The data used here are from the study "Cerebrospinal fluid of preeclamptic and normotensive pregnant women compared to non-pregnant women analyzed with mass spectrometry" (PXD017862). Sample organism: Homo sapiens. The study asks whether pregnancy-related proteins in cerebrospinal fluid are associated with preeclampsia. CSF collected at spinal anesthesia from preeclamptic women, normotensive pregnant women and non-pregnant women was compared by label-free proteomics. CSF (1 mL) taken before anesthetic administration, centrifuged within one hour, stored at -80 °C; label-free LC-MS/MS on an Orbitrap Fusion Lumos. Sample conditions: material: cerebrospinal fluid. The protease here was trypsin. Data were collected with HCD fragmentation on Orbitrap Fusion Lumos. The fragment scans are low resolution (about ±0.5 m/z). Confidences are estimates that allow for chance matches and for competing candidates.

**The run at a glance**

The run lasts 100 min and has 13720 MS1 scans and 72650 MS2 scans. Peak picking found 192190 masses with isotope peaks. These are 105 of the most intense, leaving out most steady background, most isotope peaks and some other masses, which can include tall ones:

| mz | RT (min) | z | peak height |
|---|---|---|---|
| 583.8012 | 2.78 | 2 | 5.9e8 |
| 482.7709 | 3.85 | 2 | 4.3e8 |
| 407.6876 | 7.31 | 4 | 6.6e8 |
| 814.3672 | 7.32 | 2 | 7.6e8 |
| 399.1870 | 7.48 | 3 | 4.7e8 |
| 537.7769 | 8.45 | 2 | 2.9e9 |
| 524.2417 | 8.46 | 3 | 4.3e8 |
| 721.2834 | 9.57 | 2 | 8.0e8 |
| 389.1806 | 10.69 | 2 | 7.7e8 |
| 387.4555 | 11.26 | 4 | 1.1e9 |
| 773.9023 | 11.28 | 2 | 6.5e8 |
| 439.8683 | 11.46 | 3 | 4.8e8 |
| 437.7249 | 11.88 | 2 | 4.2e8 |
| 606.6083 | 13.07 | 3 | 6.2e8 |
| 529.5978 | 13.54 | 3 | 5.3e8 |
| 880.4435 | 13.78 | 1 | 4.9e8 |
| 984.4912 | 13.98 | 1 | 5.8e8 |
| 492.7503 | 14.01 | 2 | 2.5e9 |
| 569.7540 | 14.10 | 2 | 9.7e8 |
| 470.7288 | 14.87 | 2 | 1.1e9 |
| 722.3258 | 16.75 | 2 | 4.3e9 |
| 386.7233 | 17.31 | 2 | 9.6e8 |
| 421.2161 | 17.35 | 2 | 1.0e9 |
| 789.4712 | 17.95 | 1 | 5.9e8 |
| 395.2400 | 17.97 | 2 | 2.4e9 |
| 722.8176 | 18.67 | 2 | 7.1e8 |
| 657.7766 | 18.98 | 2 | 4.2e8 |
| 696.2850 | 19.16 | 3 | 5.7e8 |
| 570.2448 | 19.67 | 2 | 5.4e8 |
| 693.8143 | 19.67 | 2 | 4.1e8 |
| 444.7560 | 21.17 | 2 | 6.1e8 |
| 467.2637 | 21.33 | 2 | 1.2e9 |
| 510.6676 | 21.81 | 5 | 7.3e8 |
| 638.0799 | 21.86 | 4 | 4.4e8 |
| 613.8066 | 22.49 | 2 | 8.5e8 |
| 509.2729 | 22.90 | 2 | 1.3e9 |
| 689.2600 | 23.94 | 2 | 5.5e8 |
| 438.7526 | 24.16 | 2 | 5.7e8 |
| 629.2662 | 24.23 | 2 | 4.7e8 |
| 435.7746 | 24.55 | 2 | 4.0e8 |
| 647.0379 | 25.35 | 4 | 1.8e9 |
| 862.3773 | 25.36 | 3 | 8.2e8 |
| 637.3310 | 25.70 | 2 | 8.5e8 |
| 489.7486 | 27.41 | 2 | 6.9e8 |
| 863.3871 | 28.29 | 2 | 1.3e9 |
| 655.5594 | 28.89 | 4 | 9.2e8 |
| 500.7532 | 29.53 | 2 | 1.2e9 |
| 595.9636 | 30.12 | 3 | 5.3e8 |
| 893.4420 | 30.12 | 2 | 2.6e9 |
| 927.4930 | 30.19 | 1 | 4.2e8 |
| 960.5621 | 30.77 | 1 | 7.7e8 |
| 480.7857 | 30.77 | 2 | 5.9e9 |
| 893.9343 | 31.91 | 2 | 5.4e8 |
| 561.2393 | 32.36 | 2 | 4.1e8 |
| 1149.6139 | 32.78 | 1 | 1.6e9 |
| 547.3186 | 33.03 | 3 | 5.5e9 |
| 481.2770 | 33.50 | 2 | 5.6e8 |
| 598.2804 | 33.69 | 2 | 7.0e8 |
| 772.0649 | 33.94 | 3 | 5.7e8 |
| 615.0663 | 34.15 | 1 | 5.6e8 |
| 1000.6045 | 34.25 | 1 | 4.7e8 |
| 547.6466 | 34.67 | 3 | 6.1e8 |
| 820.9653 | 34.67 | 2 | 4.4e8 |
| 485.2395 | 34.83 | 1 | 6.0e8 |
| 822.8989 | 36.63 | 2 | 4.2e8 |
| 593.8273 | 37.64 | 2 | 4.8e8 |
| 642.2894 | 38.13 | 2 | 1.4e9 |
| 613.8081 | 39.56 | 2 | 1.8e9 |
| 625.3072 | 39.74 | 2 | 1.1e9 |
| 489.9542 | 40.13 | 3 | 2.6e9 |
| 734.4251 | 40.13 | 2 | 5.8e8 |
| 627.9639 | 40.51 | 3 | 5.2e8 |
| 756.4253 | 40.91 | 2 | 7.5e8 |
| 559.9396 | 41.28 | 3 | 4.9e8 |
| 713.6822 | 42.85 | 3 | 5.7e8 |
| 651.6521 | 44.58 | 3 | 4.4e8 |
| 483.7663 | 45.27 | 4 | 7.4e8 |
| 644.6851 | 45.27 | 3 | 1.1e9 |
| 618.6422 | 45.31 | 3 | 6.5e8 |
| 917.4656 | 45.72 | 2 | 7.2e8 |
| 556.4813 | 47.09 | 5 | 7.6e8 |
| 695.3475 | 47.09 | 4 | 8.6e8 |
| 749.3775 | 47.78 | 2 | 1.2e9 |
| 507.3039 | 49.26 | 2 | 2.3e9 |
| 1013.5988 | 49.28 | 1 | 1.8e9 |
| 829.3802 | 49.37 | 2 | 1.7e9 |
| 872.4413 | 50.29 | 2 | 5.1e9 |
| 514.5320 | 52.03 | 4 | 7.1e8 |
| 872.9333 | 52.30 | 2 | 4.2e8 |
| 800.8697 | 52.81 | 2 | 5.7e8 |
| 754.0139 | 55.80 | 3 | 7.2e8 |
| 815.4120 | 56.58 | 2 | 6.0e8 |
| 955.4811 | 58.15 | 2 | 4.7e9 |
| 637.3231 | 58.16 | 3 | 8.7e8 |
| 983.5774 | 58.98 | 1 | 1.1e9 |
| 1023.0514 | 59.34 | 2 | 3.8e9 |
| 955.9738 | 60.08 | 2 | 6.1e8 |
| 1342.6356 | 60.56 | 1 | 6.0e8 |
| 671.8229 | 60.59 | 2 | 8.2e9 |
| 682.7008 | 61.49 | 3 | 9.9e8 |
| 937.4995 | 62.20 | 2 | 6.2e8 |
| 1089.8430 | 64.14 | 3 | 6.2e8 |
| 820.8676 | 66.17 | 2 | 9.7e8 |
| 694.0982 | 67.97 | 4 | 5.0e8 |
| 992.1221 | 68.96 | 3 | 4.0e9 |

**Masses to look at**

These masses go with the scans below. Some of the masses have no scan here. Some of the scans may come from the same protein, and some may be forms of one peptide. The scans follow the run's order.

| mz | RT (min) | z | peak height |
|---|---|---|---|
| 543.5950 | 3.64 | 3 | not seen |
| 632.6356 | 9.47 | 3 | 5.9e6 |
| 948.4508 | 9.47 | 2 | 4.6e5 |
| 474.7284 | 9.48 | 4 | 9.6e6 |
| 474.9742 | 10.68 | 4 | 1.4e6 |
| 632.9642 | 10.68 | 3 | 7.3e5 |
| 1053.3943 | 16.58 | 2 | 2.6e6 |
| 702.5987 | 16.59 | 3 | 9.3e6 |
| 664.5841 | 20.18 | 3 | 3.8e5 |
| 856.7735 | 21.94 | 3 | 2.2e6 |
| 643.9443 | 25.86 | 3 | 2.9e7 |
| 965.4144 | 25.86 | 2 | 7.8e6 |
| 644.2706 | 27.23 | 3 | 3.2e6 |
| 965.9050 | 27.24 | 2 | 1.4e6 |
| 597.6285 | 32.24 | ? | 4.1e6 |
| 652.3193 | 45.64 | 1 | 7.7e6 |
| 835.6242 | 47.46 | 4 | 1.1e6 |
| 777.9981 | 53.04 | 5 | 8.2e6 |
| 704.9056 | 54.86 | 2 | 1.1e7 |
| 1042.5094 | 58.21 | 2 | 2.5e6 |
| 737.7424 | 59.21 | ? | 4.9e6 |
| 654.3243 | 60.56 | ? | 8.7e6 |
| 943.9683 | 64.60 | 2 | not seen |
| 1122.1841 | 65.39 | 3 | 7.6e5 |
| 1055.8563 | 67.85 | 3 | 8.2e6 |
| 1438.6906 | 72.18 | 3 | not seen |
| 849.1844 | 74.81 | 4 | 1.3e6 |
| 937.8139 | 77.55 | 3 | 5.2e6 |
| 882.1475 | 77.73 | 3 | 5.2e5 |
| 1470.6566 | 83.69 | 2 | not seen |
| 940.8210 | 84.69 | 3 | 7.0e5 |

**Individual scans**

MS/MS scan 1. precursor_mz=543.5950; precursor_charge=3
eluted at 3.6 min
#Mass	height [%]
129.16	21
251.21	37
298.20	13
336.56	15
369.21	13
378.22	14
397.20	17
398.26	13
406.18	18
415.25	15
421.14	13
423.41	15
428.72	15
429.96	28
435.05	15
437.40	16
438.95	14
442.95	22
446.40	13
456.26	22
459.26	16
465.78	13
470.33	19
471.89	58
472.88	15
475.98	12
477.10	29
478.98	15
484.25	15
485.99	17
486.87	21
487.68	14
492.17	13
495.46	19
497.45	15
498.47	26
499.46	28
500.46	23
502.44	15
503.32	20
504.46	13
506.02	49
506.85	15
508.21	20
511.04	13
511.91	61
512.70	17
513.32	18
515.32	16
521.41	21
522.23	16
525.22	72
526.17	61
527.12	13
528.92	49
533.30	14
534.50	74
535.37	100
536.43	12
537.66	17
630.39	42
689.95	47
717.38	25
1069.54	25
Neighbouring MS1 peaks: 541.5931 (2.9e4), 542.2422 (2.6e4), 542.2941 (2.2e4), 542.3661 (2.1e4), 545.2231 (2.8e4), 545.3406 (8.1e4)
Matched peaks: y4 or y10^2 535.37 | y14^3 506.02 | y13^2 689.95 | b2 251.21 | y10 1069.54 | y9^2 486.87 | b10-18^2 470.33 | y3 406.18 | p-18^3 537.66
Best candidate: LHATHPAGTAHQ(+0.98)AC(+57.02)R
Probability correct: 70%

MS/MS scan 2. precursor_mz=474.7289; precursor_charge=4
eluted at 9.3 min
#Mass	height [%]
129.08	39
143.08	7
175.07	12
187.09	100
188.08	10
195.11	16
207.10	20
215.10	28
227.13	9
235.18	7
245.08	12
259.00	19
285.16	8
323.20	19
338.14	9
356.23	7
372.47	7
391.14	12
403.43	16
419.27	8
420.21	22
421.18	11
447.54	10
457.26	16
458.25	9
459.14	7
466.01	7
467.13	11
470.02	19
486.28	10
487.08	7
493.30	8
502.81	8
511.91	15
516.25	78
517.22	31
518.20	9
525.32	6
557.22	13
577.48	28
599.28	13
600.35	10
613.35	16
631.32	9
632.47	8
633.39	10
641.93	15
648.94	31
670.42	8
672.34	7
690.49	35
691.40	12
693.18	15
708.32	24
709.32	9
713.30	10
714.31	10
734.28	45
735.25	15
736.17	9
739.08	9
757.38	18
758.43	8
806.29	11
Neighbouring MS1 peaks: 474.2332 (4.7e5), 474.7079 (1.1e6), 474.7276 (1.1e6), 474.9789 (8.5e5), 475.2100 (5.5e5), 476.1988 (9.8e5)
Matched peaks: y13^2 690.49 | y11^2 577.48 | b4 420.21 | b3 323.20 | y7 757.38 | b2 195.11 | y12^2 641.93 | y10^2 511.91 | y5 557.22 | y1 175.07 | y4 486.28 | y14^2 739.08 | y6 670.42 | y7 isotope 758.43 | y10-18^2 502.81 | b7^2 372.47 | y15^3 525.32
Best candidate: GHQPPPEMAGHSLASSHR
Probability correct: 99%

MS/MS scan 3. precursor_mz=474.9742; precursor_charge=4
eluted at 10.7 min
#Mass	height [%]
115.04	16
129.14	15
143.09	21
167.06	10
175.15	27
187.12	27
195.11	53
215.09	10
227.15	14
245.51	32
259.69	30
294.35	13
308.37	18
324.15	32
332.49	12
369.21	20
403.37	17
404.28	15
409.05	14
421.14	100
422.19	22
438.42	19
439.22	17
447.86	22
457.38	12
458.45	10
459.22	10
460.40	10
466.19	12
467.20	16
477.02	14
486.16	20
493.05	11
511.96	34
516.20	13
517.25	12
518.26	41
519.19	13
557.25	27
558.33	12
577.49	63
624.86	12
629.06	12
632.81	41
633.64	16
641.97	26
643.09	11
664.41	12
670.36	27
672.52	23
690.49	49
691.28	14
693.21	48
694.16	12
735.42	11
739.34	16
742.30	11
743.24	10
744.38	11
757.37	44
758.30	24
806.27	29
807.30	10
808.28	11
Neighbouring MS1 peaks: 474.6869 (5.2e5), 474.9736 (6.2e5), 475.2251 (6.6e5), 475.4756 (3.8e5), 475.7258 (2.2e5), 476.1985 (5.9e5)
Compared with scan 2, this peptide measures about 0.98 Da heavier. Recurring here: scan 2's y4, y5, y6, y7, y10^2, y11^2, y12^2 and y13^2.
Matched peaks: b4 421.14 | y11^2 577.49 | b2 195.11 | y13^2 690.49 | y7 757.37 | b5 518.26 | y10^2 511.96 | b3 324.15 | b5^2 259.69 | y5 557.25 | y6 670.36 | y1 175.15 | y12^2 641.97 | y7 isotope 758.30 | y8^2 or b13^3 447.86 | b4 isotope 422.19 | y4 486.16 | b8^2 438.42 | b6^2 308.37 | y7-18 or y14^2 739.34 | b5 isotope 519.19 | y5 isotope 558.33 | b7 744.38 | a2 167.06
Best candidate: GHQ(+0.98)PPPEMAGHSLASSHR
Probability correct: 98%

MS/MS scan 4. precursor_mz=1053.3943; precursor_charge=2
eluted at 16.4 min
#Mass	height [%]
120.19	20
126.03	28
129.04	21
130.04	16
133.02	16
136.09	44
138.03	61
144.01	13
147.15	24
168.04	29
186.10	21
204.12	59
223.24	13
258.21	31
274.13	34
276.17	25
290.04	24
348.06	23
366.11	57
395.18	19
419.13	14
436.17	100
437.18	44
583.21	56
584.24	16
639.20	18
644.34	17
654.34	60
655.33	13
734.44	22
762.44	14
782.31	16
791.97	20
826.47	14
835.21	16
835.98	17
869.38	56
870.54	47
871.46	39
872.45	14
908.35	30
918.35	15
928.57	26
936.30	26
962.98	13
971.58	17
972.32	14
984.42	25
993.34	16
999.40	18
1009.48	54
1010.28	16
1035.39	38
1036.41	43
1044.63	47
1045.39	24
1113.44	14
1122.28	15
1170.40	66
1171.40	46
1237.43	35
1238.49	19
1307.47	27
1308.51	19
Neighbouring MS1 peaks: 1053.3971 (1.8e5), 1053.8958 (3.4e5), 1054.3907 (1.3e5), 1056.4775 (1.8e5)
Matched peaks: y3 436.17 | y10 1170.40 | y5 654.34 | b3 366.11 | y7 869.38 | y4 583.21 | p-18^2 1044.63 | y10 isotope 1171.40 | b11 1237.43 | a8 908.35 | y11 1307.47 | y16^2 928.57 | b8 936.30 | y2 276.17 | y8 984.42 | y1 147.15 | b3-18 348.06 | y12^2 734.44 | y1-18 129.04 | y13^2 791.97 | imm F 120.19 | b11 isotope 1238.49 | y11 isotope 1308.51 | b6 639.20 | y4 isotope 584.24 | b9 993.34 | y6 782.31 | y14^2 835.21 | b10 1122.28 | b8-18 918.35 | y14-18^2 826.47 | y9 1113.44 | b14^2 762.44 | b4-18 or y3-17 419.13 | y17-18^2 962.98 | y5 isotope 655.33 | a2 223.24
Best candidate: YSDASDC(+57.02)HGEDSQAFC(+57.02)EK
Probability correct: 99%

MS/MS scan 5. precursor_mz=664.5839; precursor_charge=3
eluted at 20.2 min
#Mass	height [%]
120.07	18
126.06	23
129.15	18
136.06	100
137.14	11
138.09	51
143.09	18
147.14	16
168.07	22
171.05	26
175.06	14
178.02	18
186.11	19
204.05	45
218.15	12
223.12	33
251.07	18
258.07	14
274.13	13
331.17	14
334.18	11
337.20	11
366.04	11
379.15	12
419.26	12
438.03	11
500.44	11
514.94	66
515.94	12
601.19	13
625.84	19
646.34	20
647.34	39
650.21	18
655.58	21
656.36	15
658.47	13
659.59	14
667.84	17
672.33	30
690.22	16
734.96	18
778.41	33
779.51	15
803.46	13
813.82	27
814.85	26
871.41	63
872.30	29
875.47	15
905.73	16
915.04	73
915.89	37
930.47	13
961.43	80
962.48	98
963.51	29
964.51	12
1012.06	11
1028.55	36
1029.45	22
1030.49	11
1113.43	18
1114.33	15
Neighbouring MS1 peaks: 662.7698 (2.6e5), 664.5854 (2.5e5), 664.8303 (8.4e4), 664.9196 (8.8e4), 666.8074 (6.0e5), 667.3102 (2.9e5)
Against scan 4, this peptide measures about 114.04 Da lighter. The peaks in common include scan 4's b3 and y1. Moved by the same mass, divided by the ion's charge: scan 4's y13^2 to 734.96, y14^2 to 778.41, y16^2 to 871.41.
Matched peaks: imm Y 136.06 | y17^2 915.04 | y16^2 871.41 | y14^2 778.41 | a2 223.12 | y15^2 813.82 | y11^2 625.84 | imm F 120.07 | y1-18 129.15 | y13^2 734.96 | y10 1113.43 | b2 251.07 | y1 147.14 | y10 isotope 1114.33 | y2-18 258.07 | y3 379.15 | b3 366.04
Best candidate: YSDASDCHGEDSQAFCEK
Probability correct: 99%

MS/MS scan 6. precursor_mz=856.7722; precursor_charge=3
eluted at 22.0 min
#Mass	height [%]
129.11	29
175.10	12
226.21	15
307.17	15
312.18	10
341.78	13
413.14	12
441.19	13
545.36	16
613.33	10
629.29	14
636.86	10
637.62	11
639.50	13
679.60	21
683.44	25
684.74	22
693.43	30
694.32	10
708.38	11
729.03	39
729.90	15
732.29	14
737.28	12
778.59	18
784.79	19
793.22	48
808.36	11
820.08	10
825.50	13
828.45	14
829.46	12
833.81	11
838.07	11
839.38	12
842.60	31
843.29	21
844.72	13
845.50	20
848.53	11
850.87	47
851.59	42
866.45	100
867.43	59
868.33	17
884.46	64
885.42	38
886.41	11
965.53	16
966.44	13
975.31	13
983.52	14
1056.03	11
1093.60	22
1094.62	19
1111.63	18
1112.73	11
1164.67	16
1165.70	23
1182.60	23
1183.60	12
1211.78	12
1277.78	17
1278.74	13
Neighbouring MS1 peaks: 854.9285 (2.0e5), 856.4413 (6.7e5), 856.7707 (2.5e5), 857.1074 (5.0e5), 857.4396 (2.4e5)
Matched peaks: none
Best candidate: not identified

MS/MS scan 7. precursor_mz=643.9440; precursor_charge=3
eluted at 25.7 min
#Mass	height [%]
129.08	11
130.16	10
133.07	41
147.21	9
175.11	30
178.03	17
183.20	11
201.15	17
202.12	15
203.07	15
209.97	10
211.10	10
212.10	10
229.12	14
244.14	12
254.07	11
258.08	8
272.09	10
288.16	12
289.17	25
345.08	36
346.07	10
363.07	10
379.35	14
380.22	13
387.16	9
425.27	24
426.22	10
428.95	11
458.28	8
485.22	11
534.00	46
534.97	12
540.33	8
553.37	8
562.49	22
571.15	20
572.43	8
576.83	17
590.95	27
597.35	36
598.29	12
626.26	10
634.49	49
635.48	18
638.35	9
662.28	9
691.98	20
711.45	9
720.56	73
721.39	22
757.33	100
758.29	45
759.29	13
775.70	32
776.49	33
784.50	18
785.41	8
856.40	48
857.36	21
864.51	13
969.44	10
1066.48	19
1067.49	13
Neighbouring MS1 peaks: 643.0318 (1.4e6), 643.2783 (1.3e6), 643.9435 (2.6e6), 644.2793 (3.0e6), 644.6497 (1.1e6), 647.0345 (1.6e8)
Matched peaks: y6 757.33 | y14^2 720.56 | y12^2 634.49 | y7 856.40 | y9^2 534.00 | y6 isotope 758.29 | b3-18 345.08 | y5 597.35 | y1 175.11 | y11^2 590.95 | y3 425.27 | y10^2 562.49 | y7 isotope 857.36 | y13^2 691.98 | y9 1066.48 | y15^2 784.50 | y16^3 576.83 | b2 203.07 | y6^2 379.35 | y16^2 864.51 | y9 isotope 1067.49 | y2 288.16 | y5 isotope 598.29 | y8^2 485.22 | y7^2 428.95 | b3 363.07 | y8 969.44 | y4 540.33
Best candidate: DSC(+57.02)QGDSGGPLVC(+57.02)GDHLR
Probability correct: 99%

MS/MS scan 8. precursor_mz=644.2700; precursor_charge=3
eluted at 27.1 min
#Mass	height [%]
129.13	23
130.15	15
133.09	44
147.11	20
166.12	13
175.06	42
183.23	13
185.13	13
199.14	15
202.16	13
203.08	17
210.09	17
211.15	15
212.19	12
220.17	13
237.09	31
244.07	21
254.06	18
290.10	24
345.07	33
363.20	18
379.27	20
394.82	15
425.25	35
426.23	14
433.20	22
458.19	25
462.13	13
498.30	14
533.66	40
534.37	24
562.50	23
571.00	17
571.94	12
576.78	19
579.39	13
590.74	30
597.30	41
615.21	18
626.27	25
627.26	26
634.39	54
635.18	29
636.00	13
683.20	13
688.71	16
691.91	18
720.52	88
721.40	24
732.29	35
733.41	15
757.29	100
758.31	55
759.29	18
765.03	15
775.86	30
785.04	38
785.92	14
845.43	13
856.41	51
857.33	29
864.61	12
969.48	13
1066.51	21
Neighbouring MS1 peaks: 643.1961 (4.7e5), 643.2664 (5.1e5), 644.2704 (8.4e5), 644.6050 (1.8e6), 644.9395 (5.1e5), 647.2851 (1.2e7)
Relative to scan 7, this peptide measures about 0.98 Da heavier. Recurring here: that scan's y8, y9, y9^2, y10^2, y11^2, y12^2, y13^2 and y14^2.
Matched peaks: y6 757.29 | y14^2 720.52 | y6 isotope 758.31 | y12^2 634.39 | y7 856.41 | y1 or a2 175.06 | y5 597.30 | y9^2 533.66 | y15^2 785.04 | y3 425.25 | b3-18 345.07 | y11^2 590.74 | y7 isotope 857.33 | y10^2 562.50 | b9^2 433.20 | y9 1066.51 | y6^2 379.27 | y13^2 691.91 | b3 363.20 | b2 203.08 | y3 isotope 426.23 | b2-18 185.13 | y8 969.48
Best candidate: DSC(+57.02)Q(+0.98)GDSGGPLVC(+57.02)GDHLR
Probability correct: 90%

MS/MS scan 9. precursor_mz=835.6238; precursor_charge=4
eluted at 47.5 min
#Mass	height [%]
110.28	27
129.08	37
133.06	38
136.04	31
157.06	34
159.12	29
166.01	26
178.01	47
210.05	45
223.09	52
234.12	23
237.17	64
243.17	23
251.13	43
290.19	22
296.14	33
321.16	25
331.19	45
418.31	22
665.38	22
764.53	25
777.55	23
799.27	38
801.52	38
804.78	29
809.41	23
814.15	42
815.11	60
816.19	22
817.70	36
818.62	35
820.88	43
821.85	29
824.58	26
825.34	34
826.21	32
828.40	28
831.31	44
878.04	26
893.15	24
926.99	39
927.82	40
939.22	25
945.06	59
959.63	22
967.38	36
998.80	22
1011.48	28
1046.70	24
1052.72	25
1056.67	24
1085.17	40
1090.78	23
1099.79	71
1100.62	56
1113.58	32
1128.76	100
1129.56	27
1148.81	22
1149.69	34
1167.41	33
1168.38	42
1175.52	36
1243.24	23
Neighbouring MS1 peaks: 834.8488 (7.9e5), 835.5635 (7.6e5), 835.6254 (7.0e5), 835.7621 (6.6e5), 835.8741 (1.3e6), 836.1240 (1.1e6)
Matched peaks: y19^2 1099.79 | y24^3 945.06 | y3 331.19 | p-18^4 831.31 | y27^3 1085.17 | y16^2 926.99 | y1-18 129.08 | a2 157.06 | imm Y 136.04 | imm W 159.12 | y9 1011.48 | y21^3 828.40 | imm H 110.28 | y3^2 166.01 | y26^3 1052.72 | y2 234.12 | y7 777.55 | y20^2 1148.81 | y4 418.31
Best candidate: SPC(+57.02)YGYQ(+0.98)WVSEEHEEAHHTAYLVFSPSK
Probability correct: 35%
Other candidates: SPC(+57.02)YGYQWVSEEHEEAHHTAYLVFSPSK isolated at M+1 - 30%
A deamidated peptide is hard to tell from a heavier isotope of the unmodified one.

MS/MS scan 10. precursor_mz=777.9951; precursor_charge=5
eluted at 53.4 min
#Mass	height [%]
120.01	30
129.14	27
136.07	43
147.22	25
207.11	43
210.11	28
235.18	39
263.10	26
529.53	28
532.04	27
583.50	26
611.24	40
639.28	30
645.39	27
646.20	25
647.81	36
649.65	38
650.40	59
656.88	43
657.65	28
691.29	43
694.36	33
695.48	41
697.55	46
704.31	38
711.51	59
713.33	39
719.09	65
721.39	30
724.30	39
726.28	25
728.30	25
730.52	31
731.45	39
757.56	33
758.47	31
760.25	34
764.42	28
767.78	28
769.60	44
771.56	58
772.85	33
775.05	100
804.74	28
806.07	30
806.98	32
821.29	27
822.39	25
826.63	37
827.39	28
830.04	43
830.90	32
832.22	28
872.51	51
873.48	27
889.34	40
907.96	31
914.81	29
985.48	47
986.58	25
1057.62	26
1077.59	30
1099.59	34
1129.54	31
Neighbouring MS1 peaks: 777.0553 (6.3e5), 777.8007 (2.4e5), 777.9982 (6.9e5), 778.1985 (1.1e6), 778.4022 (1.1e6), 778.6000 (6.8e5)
Matched peaks: a2 207.11 | b22^3 830.04 | imm Y 136.07 | b2 235.18 | b6 713.33 | b12^2 704.31 | b11^2 647.81 | y11 1099.59 | b19^3 730.52 | y25^3 907.96 | b21^3 806.07 | imm F 120.01 | y1-18 129.14 | b10^2 583.50 | y1 147.22
Best candidate: SFVHLEPMSHELPC(+57.02)GHTQTVQAHYILN(+0.98)GGTLLGLK
Probability correct: 55%
Other candidates: SFVHLEPMSHELPC(+57.02)GHTQTVQAHYILNGGTLLGLK isolated at M+1 - 10%; SFVHLEPMSHELPC(+57.02)GHTQ(+0.98)TVQAHYILNGGTLLGLK - 10%; SFVHLEPMSHELPC(+57.02)GHTQTVQ(+0.98)AHYILNGGTLLGLK - 10%

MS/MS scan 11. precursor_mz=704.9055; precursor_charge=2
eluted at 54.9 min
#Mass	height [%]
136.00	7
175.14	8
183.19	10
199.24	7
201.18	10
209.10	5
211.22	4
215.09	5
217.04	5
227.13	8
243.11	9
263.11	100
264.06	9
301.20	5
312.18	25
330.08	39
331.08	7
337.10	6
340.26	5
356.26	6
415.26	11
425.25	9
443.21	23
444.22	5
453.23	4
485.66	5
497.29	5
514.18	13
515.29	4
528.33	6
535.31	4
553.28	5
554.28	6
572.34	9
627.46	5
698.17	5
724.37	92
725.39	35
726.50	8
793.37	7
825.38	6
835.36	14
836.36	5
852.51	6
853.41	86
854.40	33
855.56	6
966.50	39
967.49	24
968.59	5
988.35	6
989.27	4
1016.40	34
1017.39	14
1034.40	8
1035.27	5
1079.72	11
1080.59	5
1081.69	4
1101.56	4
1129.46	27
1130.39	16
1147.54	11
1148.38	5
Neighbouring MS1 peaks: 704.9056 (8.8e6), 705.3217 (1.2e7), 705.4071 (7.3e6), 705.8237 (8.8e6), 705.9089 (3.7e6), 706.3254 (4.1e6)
Matched peaks: y6 724.37 | y7 853.41 | b3 330.08 | y8 966.50 | y6 isotope 725.39 | y7 isotope 854.40 | b3-18 312.18 | y8 isotope 967.49 | b4 443.21 | y7-18 835.36 | y4 514.18 | y9 1079.72 | a4 415.26 | b2 201.18 | b2-18 183.19 | b4-18 425.25 | y1 175.14 | a5 528.33 | y9 isotope 1080.59 | y5 627.46 | b4 isotope 444.22 | y4-17 497.29 | y4 isotope 515.29
Best candidate: LSELIQ(+0.98)PLPLER
Probability correct: 95%

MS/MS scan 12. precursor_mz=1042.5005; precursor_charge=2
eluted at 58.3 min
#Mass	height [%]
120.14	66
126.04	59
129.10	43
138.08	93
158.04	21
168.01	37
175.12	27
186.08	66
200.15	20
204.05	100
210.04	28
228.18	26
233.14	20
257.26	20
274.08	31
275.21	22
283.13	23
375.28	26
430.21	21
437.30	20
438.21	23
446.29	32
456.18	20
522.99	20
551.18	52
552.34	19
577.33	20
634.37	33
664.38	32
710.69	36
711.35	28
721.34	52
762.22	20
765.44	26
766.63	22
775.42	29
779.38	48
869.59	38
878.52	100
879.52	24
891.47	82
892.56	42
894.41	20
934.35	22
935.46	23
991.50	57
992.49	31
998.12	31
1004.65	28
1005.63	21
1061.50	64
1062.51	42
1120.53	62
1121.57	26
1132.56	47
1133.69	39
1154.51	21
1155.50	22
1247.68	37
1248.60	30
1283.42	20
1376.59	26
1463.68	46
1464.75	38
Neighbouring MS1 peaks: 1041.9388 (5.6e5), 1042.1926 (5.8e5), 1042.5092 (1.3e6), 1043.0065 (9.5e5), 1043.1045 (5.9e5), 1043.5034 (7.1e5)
Matched peaks: none
Best candidate: unknown

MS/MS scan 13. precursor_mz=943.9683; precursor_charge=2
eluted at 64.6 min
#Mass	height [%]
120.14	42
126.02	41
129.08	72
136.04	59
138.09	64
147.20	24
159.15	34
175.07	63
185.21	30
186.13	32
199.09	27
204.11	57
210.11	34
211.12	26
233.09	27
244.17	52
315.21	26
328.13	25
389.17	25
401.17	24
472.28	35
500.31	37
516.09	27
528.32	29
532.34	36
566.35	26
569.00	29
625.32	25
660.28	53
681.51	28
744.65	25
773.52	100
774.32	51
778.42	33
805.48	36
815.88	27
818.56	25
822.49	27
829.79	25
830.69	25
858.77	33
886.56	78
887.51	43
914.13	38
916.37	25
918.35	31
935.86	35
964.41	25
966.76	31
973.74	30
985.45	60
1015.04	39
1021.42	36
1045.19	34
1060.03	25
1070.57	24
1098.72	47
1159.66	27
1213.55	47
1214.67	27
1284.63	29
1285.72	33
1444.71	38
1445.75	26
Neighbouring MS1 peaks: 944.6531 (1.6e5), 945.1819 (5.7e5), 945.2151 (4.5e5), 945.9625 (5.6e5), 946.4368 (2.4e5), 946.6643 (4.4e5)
Matched peaks: y6 773.52 | y7 886.56 | y1 175.07 | y8 985.45 | y5 660.28 | b3 244.17 | y6 isotope 774.32 | y10 1213.55 | y9 1098.72 | y7 isotope 887.51 | y12 1444.71 | y4 532.34 | a2 159.15 | y11 1284.63 | y10 isotope 1214.67 | y14^2 822.49 | y12 isotope 1445.75 | b4 315.21
Best candidate: ADGAQC(+57.02)ADLVLLQELDR
Probability correct: 99%

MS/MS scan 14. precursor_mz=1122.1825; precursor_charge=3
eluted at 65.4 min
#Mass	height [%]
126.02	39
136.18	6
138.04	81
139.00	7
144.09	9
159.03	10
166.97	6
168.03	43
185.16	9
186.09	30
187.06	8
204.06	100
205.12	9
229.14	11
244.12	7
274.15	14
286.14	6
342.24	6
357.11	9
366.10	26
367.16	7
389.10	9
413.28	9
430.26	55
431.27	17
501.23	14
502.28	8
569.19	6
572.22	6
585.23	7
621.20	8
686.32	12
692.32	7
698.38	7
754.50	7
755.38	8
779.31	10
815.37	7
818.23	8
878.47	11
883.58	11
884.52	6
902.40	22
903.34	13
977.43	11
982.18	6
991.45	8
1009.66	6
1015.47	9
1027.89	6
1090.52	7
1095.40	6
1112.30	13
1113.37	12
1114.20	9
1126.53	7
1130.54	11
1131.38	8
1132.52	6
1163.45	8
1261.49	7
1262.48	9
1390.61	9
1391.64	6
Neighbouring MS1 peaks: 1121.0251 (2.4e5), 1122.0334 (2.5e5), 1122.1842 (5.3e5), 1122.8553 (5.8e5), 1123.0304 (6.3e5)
Matched peaks: y4 430.26 | y9 902.40 | y4 isotope 431.27 | y5 501.23 | y9 isotope 903.34 | y7 686.32 | b2 229.14 | y11 1130.54 | y10 1015.47 | y13 1390.61 | y4-17 413.28 | y11 isotope 1131.38 | b5 585.23 | y8 815.37 | y21^2 1126.53 | y12 1261.49 | b6 698.38 | b10-17 1095.40 | b3 342.24 | y13 isotope 1391.64 | y3^2 166.97 | y6 572.22
Best candidate: VEIQDINDNAPSFSSDQIEMDISENAAPGTR isolated at M+1
Probability correct: 95%

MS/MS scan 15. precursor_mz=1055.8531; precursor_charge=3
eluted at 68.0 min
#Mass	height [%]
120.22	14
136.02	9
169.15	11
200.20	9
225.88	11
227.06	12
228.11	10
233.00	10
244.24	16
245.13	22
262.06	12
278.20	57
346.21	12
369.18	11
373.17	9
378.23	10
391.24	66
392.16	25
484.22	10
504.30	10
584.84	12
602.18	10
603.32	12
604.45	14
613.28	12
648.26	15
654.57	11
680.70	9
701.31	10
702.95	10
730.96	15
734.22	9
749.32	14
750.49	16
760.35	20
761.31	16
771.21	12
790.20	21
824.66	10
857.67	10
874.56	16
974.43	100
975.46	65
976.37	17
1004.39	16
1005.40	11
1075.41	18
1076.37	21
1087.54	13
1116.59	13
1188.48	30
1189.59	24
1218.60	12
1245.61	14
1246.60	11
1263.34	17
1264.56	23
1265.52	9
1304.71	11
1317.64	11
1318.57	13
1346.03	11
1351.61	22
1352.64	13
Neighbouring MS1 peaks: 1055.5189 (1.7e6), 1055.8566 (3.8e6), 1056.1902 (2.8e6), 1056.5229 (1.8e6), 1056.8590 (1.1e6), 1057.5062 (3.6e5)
Matched peaks: y8 974.43 | b3 391.24 | y8 isotope 975.46 | b2 278.20 | y10 1188.48 | y10 isotope 1189.59 | b13^2 790.20 | y2 244.24 | y5 648.26 | b10-18 1245.61 | imm F 120.22 | y6 749.32 | b9 1116.59 | y9 1087.54 | y2-17 227.06 | b10-18 isotope 1246.60 | y11 1317.64 | b4 504.30 | imm Y 136.02 | y3 373.17
Best candidate: YNILPEKEEFPFALGVQ(+0.98)TLPQTC(+57.02)DEPK isolated at M+1
Probability correct: 80%
Other candidates: YNILPEKEEFPFALGVQTLPQ(+0.98)TC(+57.02)DEPK isolated at M+1 - 5%

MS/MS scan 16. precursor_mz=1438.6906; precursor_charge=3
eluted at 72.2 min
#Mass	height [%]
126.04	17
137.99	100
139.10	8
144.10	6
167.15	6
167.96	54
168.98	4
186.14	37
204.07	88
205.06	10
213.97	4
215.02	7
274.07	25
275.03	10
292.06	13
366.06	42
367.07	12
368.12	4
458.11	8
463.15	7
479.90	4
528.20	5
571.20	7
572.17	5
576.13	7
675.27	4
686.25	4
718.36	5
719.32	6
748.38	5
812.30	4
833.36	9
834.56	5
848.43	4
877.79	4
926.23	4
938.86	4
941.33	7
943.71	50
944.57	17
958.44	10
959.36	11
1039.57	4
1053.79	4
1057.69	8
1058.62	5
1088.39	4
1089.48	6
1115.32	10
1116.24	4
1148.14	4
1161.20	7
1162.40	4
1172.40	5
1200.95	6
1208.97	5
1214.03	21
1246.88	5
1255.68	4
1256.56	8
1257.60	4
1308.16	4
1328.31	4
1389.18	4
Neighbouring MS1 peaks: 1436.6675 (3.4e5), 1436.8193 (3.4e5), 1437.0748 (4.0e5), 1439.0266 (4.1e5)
Matched peaks: b3^2 167.96 | y16^2 943.71 | y19^2 1115.32 | y7 833.36 | y18^2 1057.69 | b4 463.15 | b5 576.13 | y7 isotope 834.56 | b12^2 686.25 | b7 812.30 | b9 1039.57 | b8 926.23 | b6 675.27
Best candidate: MSDEIVHNLDGC(+57.02)EISLVGDDLDPERESLLLDTTSLQQR isolated at M+1
Probability correct: 90%

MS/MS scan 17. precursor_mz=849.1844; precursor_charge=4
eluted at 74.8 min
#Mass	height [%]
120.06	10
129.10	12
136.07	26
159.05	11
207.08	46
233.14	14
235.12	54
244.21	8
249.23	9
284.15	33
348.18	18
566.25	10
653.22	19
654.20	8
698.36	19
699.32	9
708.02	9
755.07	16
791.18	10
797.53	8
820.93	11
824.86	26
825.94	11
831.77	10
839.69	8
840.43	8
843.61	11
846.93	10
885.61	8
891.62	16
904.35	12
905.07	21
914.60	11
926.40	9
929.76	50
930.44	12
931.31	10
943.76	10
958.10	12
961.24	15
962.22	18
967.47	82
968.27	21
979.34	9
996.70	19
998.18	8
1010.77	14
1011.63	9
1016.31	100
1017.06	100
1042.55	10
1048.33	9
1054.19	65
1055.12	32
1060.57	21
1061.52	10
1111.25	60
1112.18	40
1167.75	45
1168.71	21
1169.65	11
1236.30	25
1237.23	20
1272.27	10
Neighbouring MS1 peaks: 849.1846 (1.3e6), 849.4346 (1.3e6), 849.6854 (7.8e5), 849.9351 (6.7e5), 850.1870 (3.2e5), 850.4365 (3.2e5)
Matched peaks: y25^3 1016.31 | y24^3 967.47 | y26^3 1054.19 | y18^2 1111.25 | b2 235.12 | y23^3 929.76 | a2 207.08 | y19^2 1167.75 | imm Y 136.07 | y20^2 1236.30 | b9 or y17^2 1060.57 | y11^2 698.36 | y16^2 996.70 | y5 653.22 | b3 348.18 | y12^2 755.07 | y15^2 961.24 | y14^2 904.35 | b23^3 914.60 | imm W 159.05 | imm F 120.06 | b9-18 1042.55 | b16^2 943.76 | y5 isotope 654.20
Best candidate: AYIFIDEAHITQALIWLSQRQKDNGC(+57.02)FR
Probability correct: 99%

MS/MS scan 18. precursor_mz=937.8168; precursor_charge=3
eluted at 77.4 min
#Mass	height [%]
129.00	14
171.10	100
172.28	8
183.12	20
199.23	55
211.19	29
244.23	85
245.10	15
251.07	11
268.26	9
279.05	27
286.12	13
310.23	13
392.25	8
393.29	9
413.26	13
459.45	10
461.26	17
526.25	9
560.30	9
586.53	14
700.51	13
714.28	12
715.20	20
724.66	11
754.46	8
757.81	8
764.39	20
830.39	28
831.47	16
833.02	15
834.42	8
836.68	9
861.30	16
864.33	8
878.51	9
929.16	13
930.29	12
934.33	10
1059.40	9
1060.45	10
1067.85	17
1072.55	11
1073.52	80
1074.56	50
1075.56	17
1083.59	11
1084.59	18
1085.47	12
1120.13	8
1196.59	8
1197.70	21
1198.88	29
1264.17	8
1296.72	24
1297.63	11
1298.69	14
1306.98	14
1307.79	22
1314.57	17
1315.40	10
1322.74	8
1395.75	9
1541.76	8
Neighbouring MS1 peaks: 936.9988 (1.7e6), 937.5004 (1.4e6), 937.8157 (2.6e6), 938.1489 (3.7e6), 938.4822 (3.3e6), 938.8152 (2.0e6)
Matched peaks: a2 171.10 | y2 244.23 | b2 199.23 | y20^2 1197.70 | y22^2 1306.98 | y11 1298.69 | b3 286.12 | y12^2 714.28 | y9 1072.55 | b3-18 268.26 | b9 1059.40 | y13 1541.76 | y19-18^3 754.46
Best candidate: VVSMDENFHPLNELIPLVYIQDPK isolated at M+1
Probability correct: 55%
Other candidates: VVSMDENFHPLNELIPLVYIQ(+0.98)DPK - 15%
A deamidated peptide is hard to tell from a heavier isotope of the unmodified one.

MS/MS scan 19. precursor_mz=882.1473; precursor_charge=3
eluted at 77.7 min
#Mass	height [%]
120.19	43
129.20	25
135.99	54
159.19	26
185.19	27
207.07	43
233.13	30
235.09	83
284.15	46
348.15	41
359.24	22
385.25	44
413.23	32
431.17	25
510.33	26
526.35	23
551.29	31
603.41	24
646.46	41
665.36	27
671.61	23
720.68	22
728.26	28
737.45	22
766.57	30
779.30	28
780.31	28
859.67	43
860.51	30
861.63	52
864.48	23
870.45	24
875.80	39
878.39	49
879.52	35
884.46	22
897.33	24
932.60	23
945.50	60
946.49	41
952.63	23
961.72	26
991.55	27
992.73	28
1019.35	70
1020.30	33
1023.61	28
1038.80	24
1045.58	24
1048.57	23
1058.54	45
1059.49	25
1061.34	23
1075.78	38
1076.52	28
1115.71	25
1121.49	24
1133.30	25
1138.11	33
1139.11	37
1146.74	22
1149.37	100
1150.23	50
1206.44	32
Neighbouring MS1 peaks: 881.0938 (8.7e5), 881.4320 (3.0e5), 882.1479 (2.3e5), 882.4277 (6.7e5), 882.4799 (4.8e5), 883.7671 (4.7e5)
Compared with scan 17, the neutral mass is about 749.29 Da lighter. Shared peaks include scan 17's b2 and b3. Shifted by that mass, divided by the ion's charge: that scan's y20^2 to 861.63 (y14^2 here), y25^3 to 766.57 (y19^3 here).
Matched peaks: y19^2 1149.37 | b2 235.09 | y17^2 1019.35 | y7 945.50 | imm Y 135.99 | y14^2 861.63 | y8 1058.54 | a2 207.07 | imm F 120.19 | y5 646.46 | y7 isotope 946.49 | b3 348.15 | y18^2 1075.78 | y3-18 413.23 | y19^3 766.57 | imm W 159.19 | y16^2 961.72 | y3 431.17 | y8 isotope 1059.49 | y15^2 897.33 | y16-18^2 952.63 | b13^2 737.45
Best candidate: AYIFIDEAHITQALIWLSQRQK
Probability correct: 99%

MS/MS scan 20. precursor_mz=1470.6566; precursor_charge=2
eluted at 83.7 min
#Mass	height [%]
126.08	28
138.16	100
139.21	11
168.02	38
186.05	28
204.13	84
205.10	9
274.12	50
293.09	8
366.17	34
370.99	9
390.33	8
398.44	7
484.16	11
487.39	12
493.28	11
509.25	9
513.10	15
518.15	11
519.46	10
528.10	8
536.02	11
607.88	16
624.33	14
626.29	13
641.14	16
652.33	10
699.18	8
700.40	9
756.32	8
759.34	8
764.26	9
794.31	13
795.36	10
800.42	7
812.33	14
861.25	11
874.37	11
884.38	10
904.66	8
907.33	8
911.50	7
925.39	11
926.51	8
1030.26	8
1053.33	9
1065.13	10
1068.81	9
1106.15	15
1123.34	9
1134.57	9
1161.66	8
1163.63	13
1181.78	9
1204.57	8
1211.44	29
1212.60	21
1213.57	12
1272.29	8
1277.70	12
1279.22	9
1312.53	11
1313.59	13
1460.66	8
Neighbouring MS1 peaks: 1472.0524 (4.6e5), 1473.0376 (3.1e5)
Matched peaks: a2 274.12 | y10 1211.44 | y10 isotope 1212.60 | y5 641.14 | b6 812.33 | b6-18 794.31 | y11 1312.53 | b4 536.02 | b4-18 518.15 | b7 925.39 | y7 884.38 | y17^2 1065.13 | b3-18 370.99 | b7-18 907.33 | y6 756.32 | b5 699.18 | b7 isotope 926.51
Best candidate: DWSFYLLYYTEFTPTEKDEYACR
Probability correct: 90%

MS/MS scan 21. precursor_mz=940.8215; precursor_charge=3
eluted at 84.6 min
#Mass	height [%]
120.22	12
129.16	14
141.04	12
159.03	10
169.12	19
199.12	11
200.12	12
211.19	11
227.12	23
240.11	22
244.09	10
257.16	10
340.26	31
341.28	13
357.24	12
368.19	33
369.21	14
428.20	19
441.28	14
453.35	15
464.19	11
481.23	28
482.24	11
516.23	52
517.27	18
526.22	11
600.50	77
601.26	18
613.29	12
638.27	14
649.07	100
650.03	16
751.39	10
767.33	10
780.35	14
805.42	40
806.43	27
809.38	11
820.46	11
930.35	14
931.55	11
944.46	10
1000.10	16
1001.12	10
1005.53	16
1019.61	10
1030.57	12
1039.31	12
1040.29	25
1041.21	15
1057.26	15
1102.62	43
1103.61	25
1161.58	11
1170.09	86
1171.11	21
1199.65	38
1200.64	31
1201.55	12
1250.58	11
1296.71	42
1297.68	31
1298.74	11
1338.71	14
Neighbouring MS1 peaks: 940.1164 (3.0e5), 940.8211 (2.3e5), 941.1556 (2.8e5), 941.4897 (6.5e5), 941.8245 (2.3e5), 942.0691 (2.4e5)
Matched peaks: y12^2 649.07 | y11^2 600.50 | y10 1102.62 | y12 1296.71 | y7 805.42 | y11 1199.65 | y12 isotope 1297.68 | y11 isotope 1200.64 | y7 isotope 806.43 | y10 isotope 1103.61 | y9 1005.53 | b5 613.29 | b7 809.38 | b11 1250.58 | imm W 159.03
Best candidate: WSPELPVC(+57.02)APIIC(+57.02)PPPSIPTFATLR isolated at M+1
Probability correct: 35%

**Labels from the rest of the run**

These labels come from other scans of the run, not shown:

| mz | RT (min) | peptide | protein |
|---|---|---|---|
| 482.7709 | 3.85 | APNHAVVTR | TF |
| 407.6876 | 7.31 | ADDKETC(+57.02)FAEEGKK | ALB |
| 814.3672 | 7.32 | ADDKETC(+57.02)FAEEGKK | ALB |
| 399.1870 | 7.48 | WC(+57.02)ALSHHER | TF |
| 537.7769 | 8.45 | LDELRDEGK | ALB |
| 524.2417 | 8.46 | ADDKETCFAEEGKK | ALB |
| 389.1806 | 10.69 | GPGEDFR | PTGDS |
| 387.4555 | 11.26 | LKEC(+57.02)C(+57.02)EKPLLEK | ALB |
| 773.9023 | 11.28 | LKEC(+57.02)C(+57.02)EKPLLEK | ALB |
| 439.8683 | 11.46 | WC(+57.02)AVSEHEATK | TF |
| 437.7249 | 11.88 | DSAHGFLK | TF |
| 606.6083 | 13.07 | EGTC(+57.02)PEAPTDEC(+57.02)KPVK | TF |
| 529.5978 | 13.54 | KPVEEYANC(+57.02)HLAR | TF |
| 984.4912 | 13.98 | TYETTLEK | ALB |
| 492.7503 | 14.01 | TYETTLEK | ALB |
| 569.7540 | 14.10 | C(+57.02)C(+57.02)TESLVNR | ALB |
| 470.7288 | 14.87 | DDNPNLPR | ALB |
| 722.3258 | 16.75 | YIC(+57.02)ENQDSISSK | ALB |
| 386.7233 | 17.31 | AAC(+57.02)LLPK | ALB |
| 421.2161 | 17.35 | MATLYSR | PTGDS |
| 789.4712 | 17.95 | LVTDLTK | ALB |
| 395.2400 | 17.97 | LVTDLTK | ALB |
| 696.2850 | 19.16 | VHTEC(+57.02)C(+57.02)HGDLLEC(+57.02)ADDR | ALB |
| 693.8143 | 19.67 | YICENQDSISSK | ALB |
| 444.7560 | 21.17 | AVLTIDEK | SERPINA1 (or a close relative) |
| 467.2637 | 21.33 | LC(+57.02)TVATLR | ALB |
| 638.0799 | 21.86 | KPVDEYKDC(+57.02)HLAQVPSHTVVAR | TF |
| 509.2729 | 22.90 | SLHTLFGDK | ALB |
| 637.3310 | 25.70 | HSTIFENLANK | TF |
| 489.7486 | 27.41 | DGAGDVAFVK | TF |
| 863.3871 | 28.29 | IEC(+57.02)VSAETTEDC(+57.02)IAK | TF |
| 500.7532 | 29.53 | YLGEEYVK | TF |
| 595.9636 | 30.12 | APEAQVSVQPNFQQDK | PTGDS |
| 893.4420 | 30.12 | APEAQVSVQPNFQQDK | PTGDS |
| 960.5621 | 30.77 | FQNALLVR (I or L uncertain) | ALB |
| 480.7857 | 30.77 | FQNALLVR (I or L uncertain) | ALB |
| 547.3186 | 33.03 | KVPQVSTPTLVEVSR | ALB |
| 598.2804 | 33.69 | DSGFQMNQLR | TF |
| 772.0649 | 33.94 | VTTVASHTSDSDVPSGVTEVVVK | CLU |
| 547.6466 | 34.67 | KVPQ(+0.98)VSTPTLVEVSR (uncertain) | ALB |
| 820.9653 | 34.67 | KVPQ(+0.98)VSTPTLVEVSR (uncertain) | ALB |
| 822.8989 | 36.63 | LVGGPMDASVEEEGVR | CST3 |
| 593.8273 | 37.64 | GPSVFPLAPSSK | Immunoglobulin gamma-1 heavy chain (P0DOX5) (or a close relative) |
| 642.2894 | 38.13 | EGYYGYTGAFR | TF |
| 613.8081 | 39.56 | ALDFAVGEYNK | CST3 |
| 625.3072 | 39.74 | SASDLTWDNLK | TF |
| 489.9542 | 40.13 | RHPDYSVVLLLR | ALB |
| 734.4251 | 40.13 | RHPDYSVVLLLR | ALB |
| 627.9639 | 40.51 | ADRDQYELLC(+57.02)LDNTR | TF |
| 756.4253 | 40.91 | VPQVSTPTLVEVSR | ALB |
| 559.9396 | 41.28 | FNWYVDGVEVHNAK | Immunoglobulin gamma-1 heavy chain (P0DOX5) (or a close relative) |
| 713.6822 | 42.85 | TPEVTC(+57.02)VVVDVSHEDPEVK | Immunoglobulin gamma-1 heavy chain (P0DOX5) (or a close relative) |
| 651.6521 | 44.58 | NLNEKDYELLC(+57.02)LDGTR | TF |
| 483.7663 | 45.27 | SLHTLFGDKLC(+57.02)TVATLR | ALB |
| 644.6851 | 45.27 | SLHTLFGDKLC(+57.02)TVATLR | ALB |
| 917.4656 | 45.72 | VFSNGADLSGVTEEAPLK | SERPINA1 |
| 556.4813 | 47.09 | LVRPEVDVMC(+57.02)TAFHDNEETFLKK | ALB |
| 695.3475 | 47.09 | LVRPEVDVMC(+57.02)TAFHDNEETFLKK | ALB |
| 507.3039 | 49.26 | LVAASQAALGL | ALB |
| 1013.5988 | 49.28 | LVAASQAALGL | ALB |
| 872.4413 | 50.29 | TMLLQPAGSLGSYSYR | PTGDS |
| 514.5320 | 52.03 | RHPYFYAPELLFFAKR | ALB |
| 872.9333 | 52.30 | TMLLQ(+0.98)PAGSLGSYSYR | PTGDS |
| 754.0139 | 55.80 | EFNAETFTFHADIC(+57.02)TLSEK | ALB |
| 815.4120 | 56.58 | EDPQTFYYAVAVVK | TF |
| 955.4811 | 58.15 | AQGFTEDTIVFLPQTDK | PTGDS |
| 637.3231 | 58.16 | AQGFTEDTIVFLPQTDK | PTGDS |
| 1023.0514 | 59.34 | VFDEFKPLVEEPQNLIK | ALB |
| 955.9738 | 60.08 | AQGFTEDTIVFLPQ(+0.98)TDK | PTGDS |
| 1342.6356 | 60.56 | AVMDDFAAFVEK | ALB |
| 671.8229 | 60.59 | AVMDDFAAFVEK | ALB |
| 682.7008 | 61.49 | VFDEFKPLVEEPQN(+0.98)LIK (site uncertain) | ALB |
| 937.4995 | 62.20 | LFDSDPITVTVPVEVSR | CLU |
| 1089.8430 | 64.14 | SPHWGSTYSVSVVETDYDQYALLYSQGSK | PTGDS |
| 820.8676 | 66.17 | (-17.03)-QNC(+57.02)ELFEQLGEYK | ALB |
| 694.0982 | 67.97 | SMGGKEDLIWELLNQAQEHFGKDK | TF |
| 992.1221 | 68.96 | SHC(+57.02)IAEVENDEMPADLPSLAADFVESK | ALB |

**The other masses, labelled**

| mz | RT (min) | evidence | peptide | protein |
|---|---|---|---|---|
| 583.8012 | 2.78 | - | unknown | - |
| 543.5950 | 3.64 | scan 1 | LHATHPAGTAHQ(+0.98)AC(+57.02)R (uncertain) | TMEM132A, if the peptide is right |
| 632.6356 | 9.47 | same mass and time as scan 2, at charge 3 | GHQPPPEMAGHSLASSHR | CLSTN3 |
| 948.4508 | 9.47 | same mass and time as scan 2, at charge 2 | GHQPPPEMAGHSLASSHR | CLSTN3 |
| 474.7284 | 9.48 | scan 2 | GHQPPPEMAGHSLASSHR | CLSTN3 |
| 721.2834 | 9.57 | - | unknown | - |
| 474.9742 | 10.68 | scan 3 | GHQ(+0.98)PPPEMAGHSLASSHR | CLSTN3 |
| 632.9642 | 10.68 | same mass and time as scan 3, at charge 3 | GHQ(+0.98)PPPEMAGHSLASSHR | CLSTN3 |
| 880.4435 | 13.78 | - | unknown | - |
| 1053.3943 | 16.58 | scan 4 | YSDASDC(+57.02)HGEDSQAFC(+57.02)EK | A2M |
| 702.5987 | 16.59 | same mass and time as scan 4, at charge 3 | YSDASDC(+57.02)HGEDSQAFC(+57.02)EK | A2M |
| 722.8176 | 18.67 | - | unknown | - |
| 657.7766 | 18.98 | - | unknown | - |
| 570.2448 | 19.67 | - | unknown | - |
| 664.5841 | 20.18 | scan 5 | YSDASDCHGEDSQAFCEK | A2M |
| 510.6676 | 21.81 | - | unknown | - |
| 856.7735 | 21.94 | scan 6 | unknown | - |
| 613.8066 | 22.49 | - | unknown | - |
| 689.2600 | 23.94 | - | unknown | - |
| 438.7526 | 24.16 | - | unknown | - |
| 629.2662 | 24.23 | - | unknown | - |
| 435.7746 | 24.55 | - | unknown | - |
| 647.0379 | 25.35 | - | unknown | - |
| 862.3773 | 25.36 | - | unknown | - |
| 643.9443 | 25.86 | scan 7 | DSC(+57.02)QGDSGGPLVC(+57.02)GDHLR | KLK6 |
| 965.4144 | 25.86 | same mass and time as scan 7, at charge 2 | DSC(+57.02)QGDSGGPLVC(+57.02)GDHLR | KLK6 |
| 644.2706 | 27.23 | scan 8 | DSC(+57.02)Q(+0.98)GDSGGPLVC(+57.02)GDHLR | KLK6 |
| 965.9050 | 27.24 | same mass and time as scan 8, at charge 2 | DSC(+57.02)Q(+0.98)GDSGGPLVC(+57.02)GDHLR | KLK6 |
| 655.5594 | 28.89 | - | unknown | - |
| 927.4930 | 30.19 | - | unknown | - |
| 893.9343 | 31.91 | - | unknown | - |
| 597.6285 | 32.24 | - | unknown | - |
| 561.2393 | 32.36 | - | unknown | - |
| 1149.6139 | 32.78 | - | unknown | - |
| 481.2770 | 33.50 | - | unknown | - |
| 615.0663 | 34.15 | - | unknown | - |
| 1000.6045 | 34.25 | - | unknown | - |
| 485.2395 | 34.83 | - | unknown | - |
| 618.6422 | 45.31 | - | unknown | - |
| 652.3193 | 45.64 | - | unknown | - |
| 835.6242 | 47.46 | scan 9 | SPC(+57.02)YGYQ(+0.98)WVSEEHEEAHHTAYLVFSPSK (only a guess) | A2M, if the peptide is right |
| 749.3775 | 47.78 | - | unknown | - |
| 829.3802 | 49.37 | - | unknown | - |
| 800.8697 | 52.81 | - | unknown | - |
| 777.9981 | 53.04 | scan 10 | SFVHLEPMSHELPC(+57.02)GHTQTVQAHYILN(+0.98)GGTLLGLK (modification uncertain) | A2M |
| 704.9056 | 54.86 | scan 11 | LSELIQ(+0.98)PLPLER | KLK6 |
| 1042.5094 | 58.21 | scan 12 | unknown | - |
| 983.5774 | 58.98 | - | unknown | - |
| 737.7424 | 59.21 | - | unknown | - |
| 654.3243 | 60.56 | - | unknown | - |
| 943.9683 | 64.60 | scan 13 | ADGAQC(+57.02)ADLVLLQELDR | PCDH8 |
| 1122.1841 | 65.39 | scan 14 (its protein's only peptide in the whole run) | VEIQDINDNAPSFSSDQIEMDISENAAPGTR isolated at M+1 | PCDH17 (rests on one peptide) |
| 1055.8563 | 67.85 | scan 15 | YNILPEKEEFPFALGVQ(+0.98)TLPQTC(+57.02)DEPK isolated at M+1 (uncertain) | A2M |
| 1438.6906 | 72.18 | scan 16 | MSDEIVHNLDGC(+57.02)EISLVGDDLDPERESLLLDTTSLQQR isolated at M+1 | CLSTN3 |
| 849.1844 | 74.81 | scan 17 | AYIFIDEAHITQALIWLSQRQKDNGC(+57.02)FR | A2M |
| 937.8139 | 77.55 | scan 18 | VVSMDENFHPLNELIPLVYIQDPK isolated at M+1 (uncertain) | A2M, if the peptide is right |
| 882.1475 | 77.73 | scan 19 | AYIFIDEAHITQALIWLSQRQK | A2M |
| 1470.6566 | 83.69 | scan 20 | DWSFYLLYYTEFTPTEKDEYACR | B2M |
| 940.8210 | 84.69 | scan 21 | WSPELPVC(+57.02)APIIC(+57.02)PPPSIPTFATLR isolated at M+1 (only a guess) | APOH, if the peptide is right |

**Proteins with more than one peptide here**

- Scans 2, 3 and 16: 2 peptides of Calsyntenin-3 (CLSTN3, Q9BQT9). These scans cover residues 697-734 and 823-840 of its 956 residues.
- Scans 4, 5, 10, 15, 17 and 19: 5 peptides of Alpha-2-macroglobulin (A2M, P01023). These scans cover residues 272-289, 457-491, 1054-1081 and 1330-1356 of its 1474 residues. Scans 9 and 18 may belong here too.
- Scans 7, 8 and 11: 2 peptides of Kallikrein-6 (KLK6, Q92876). These scans cover residues 118-129 and 191-208 of its 244 residues.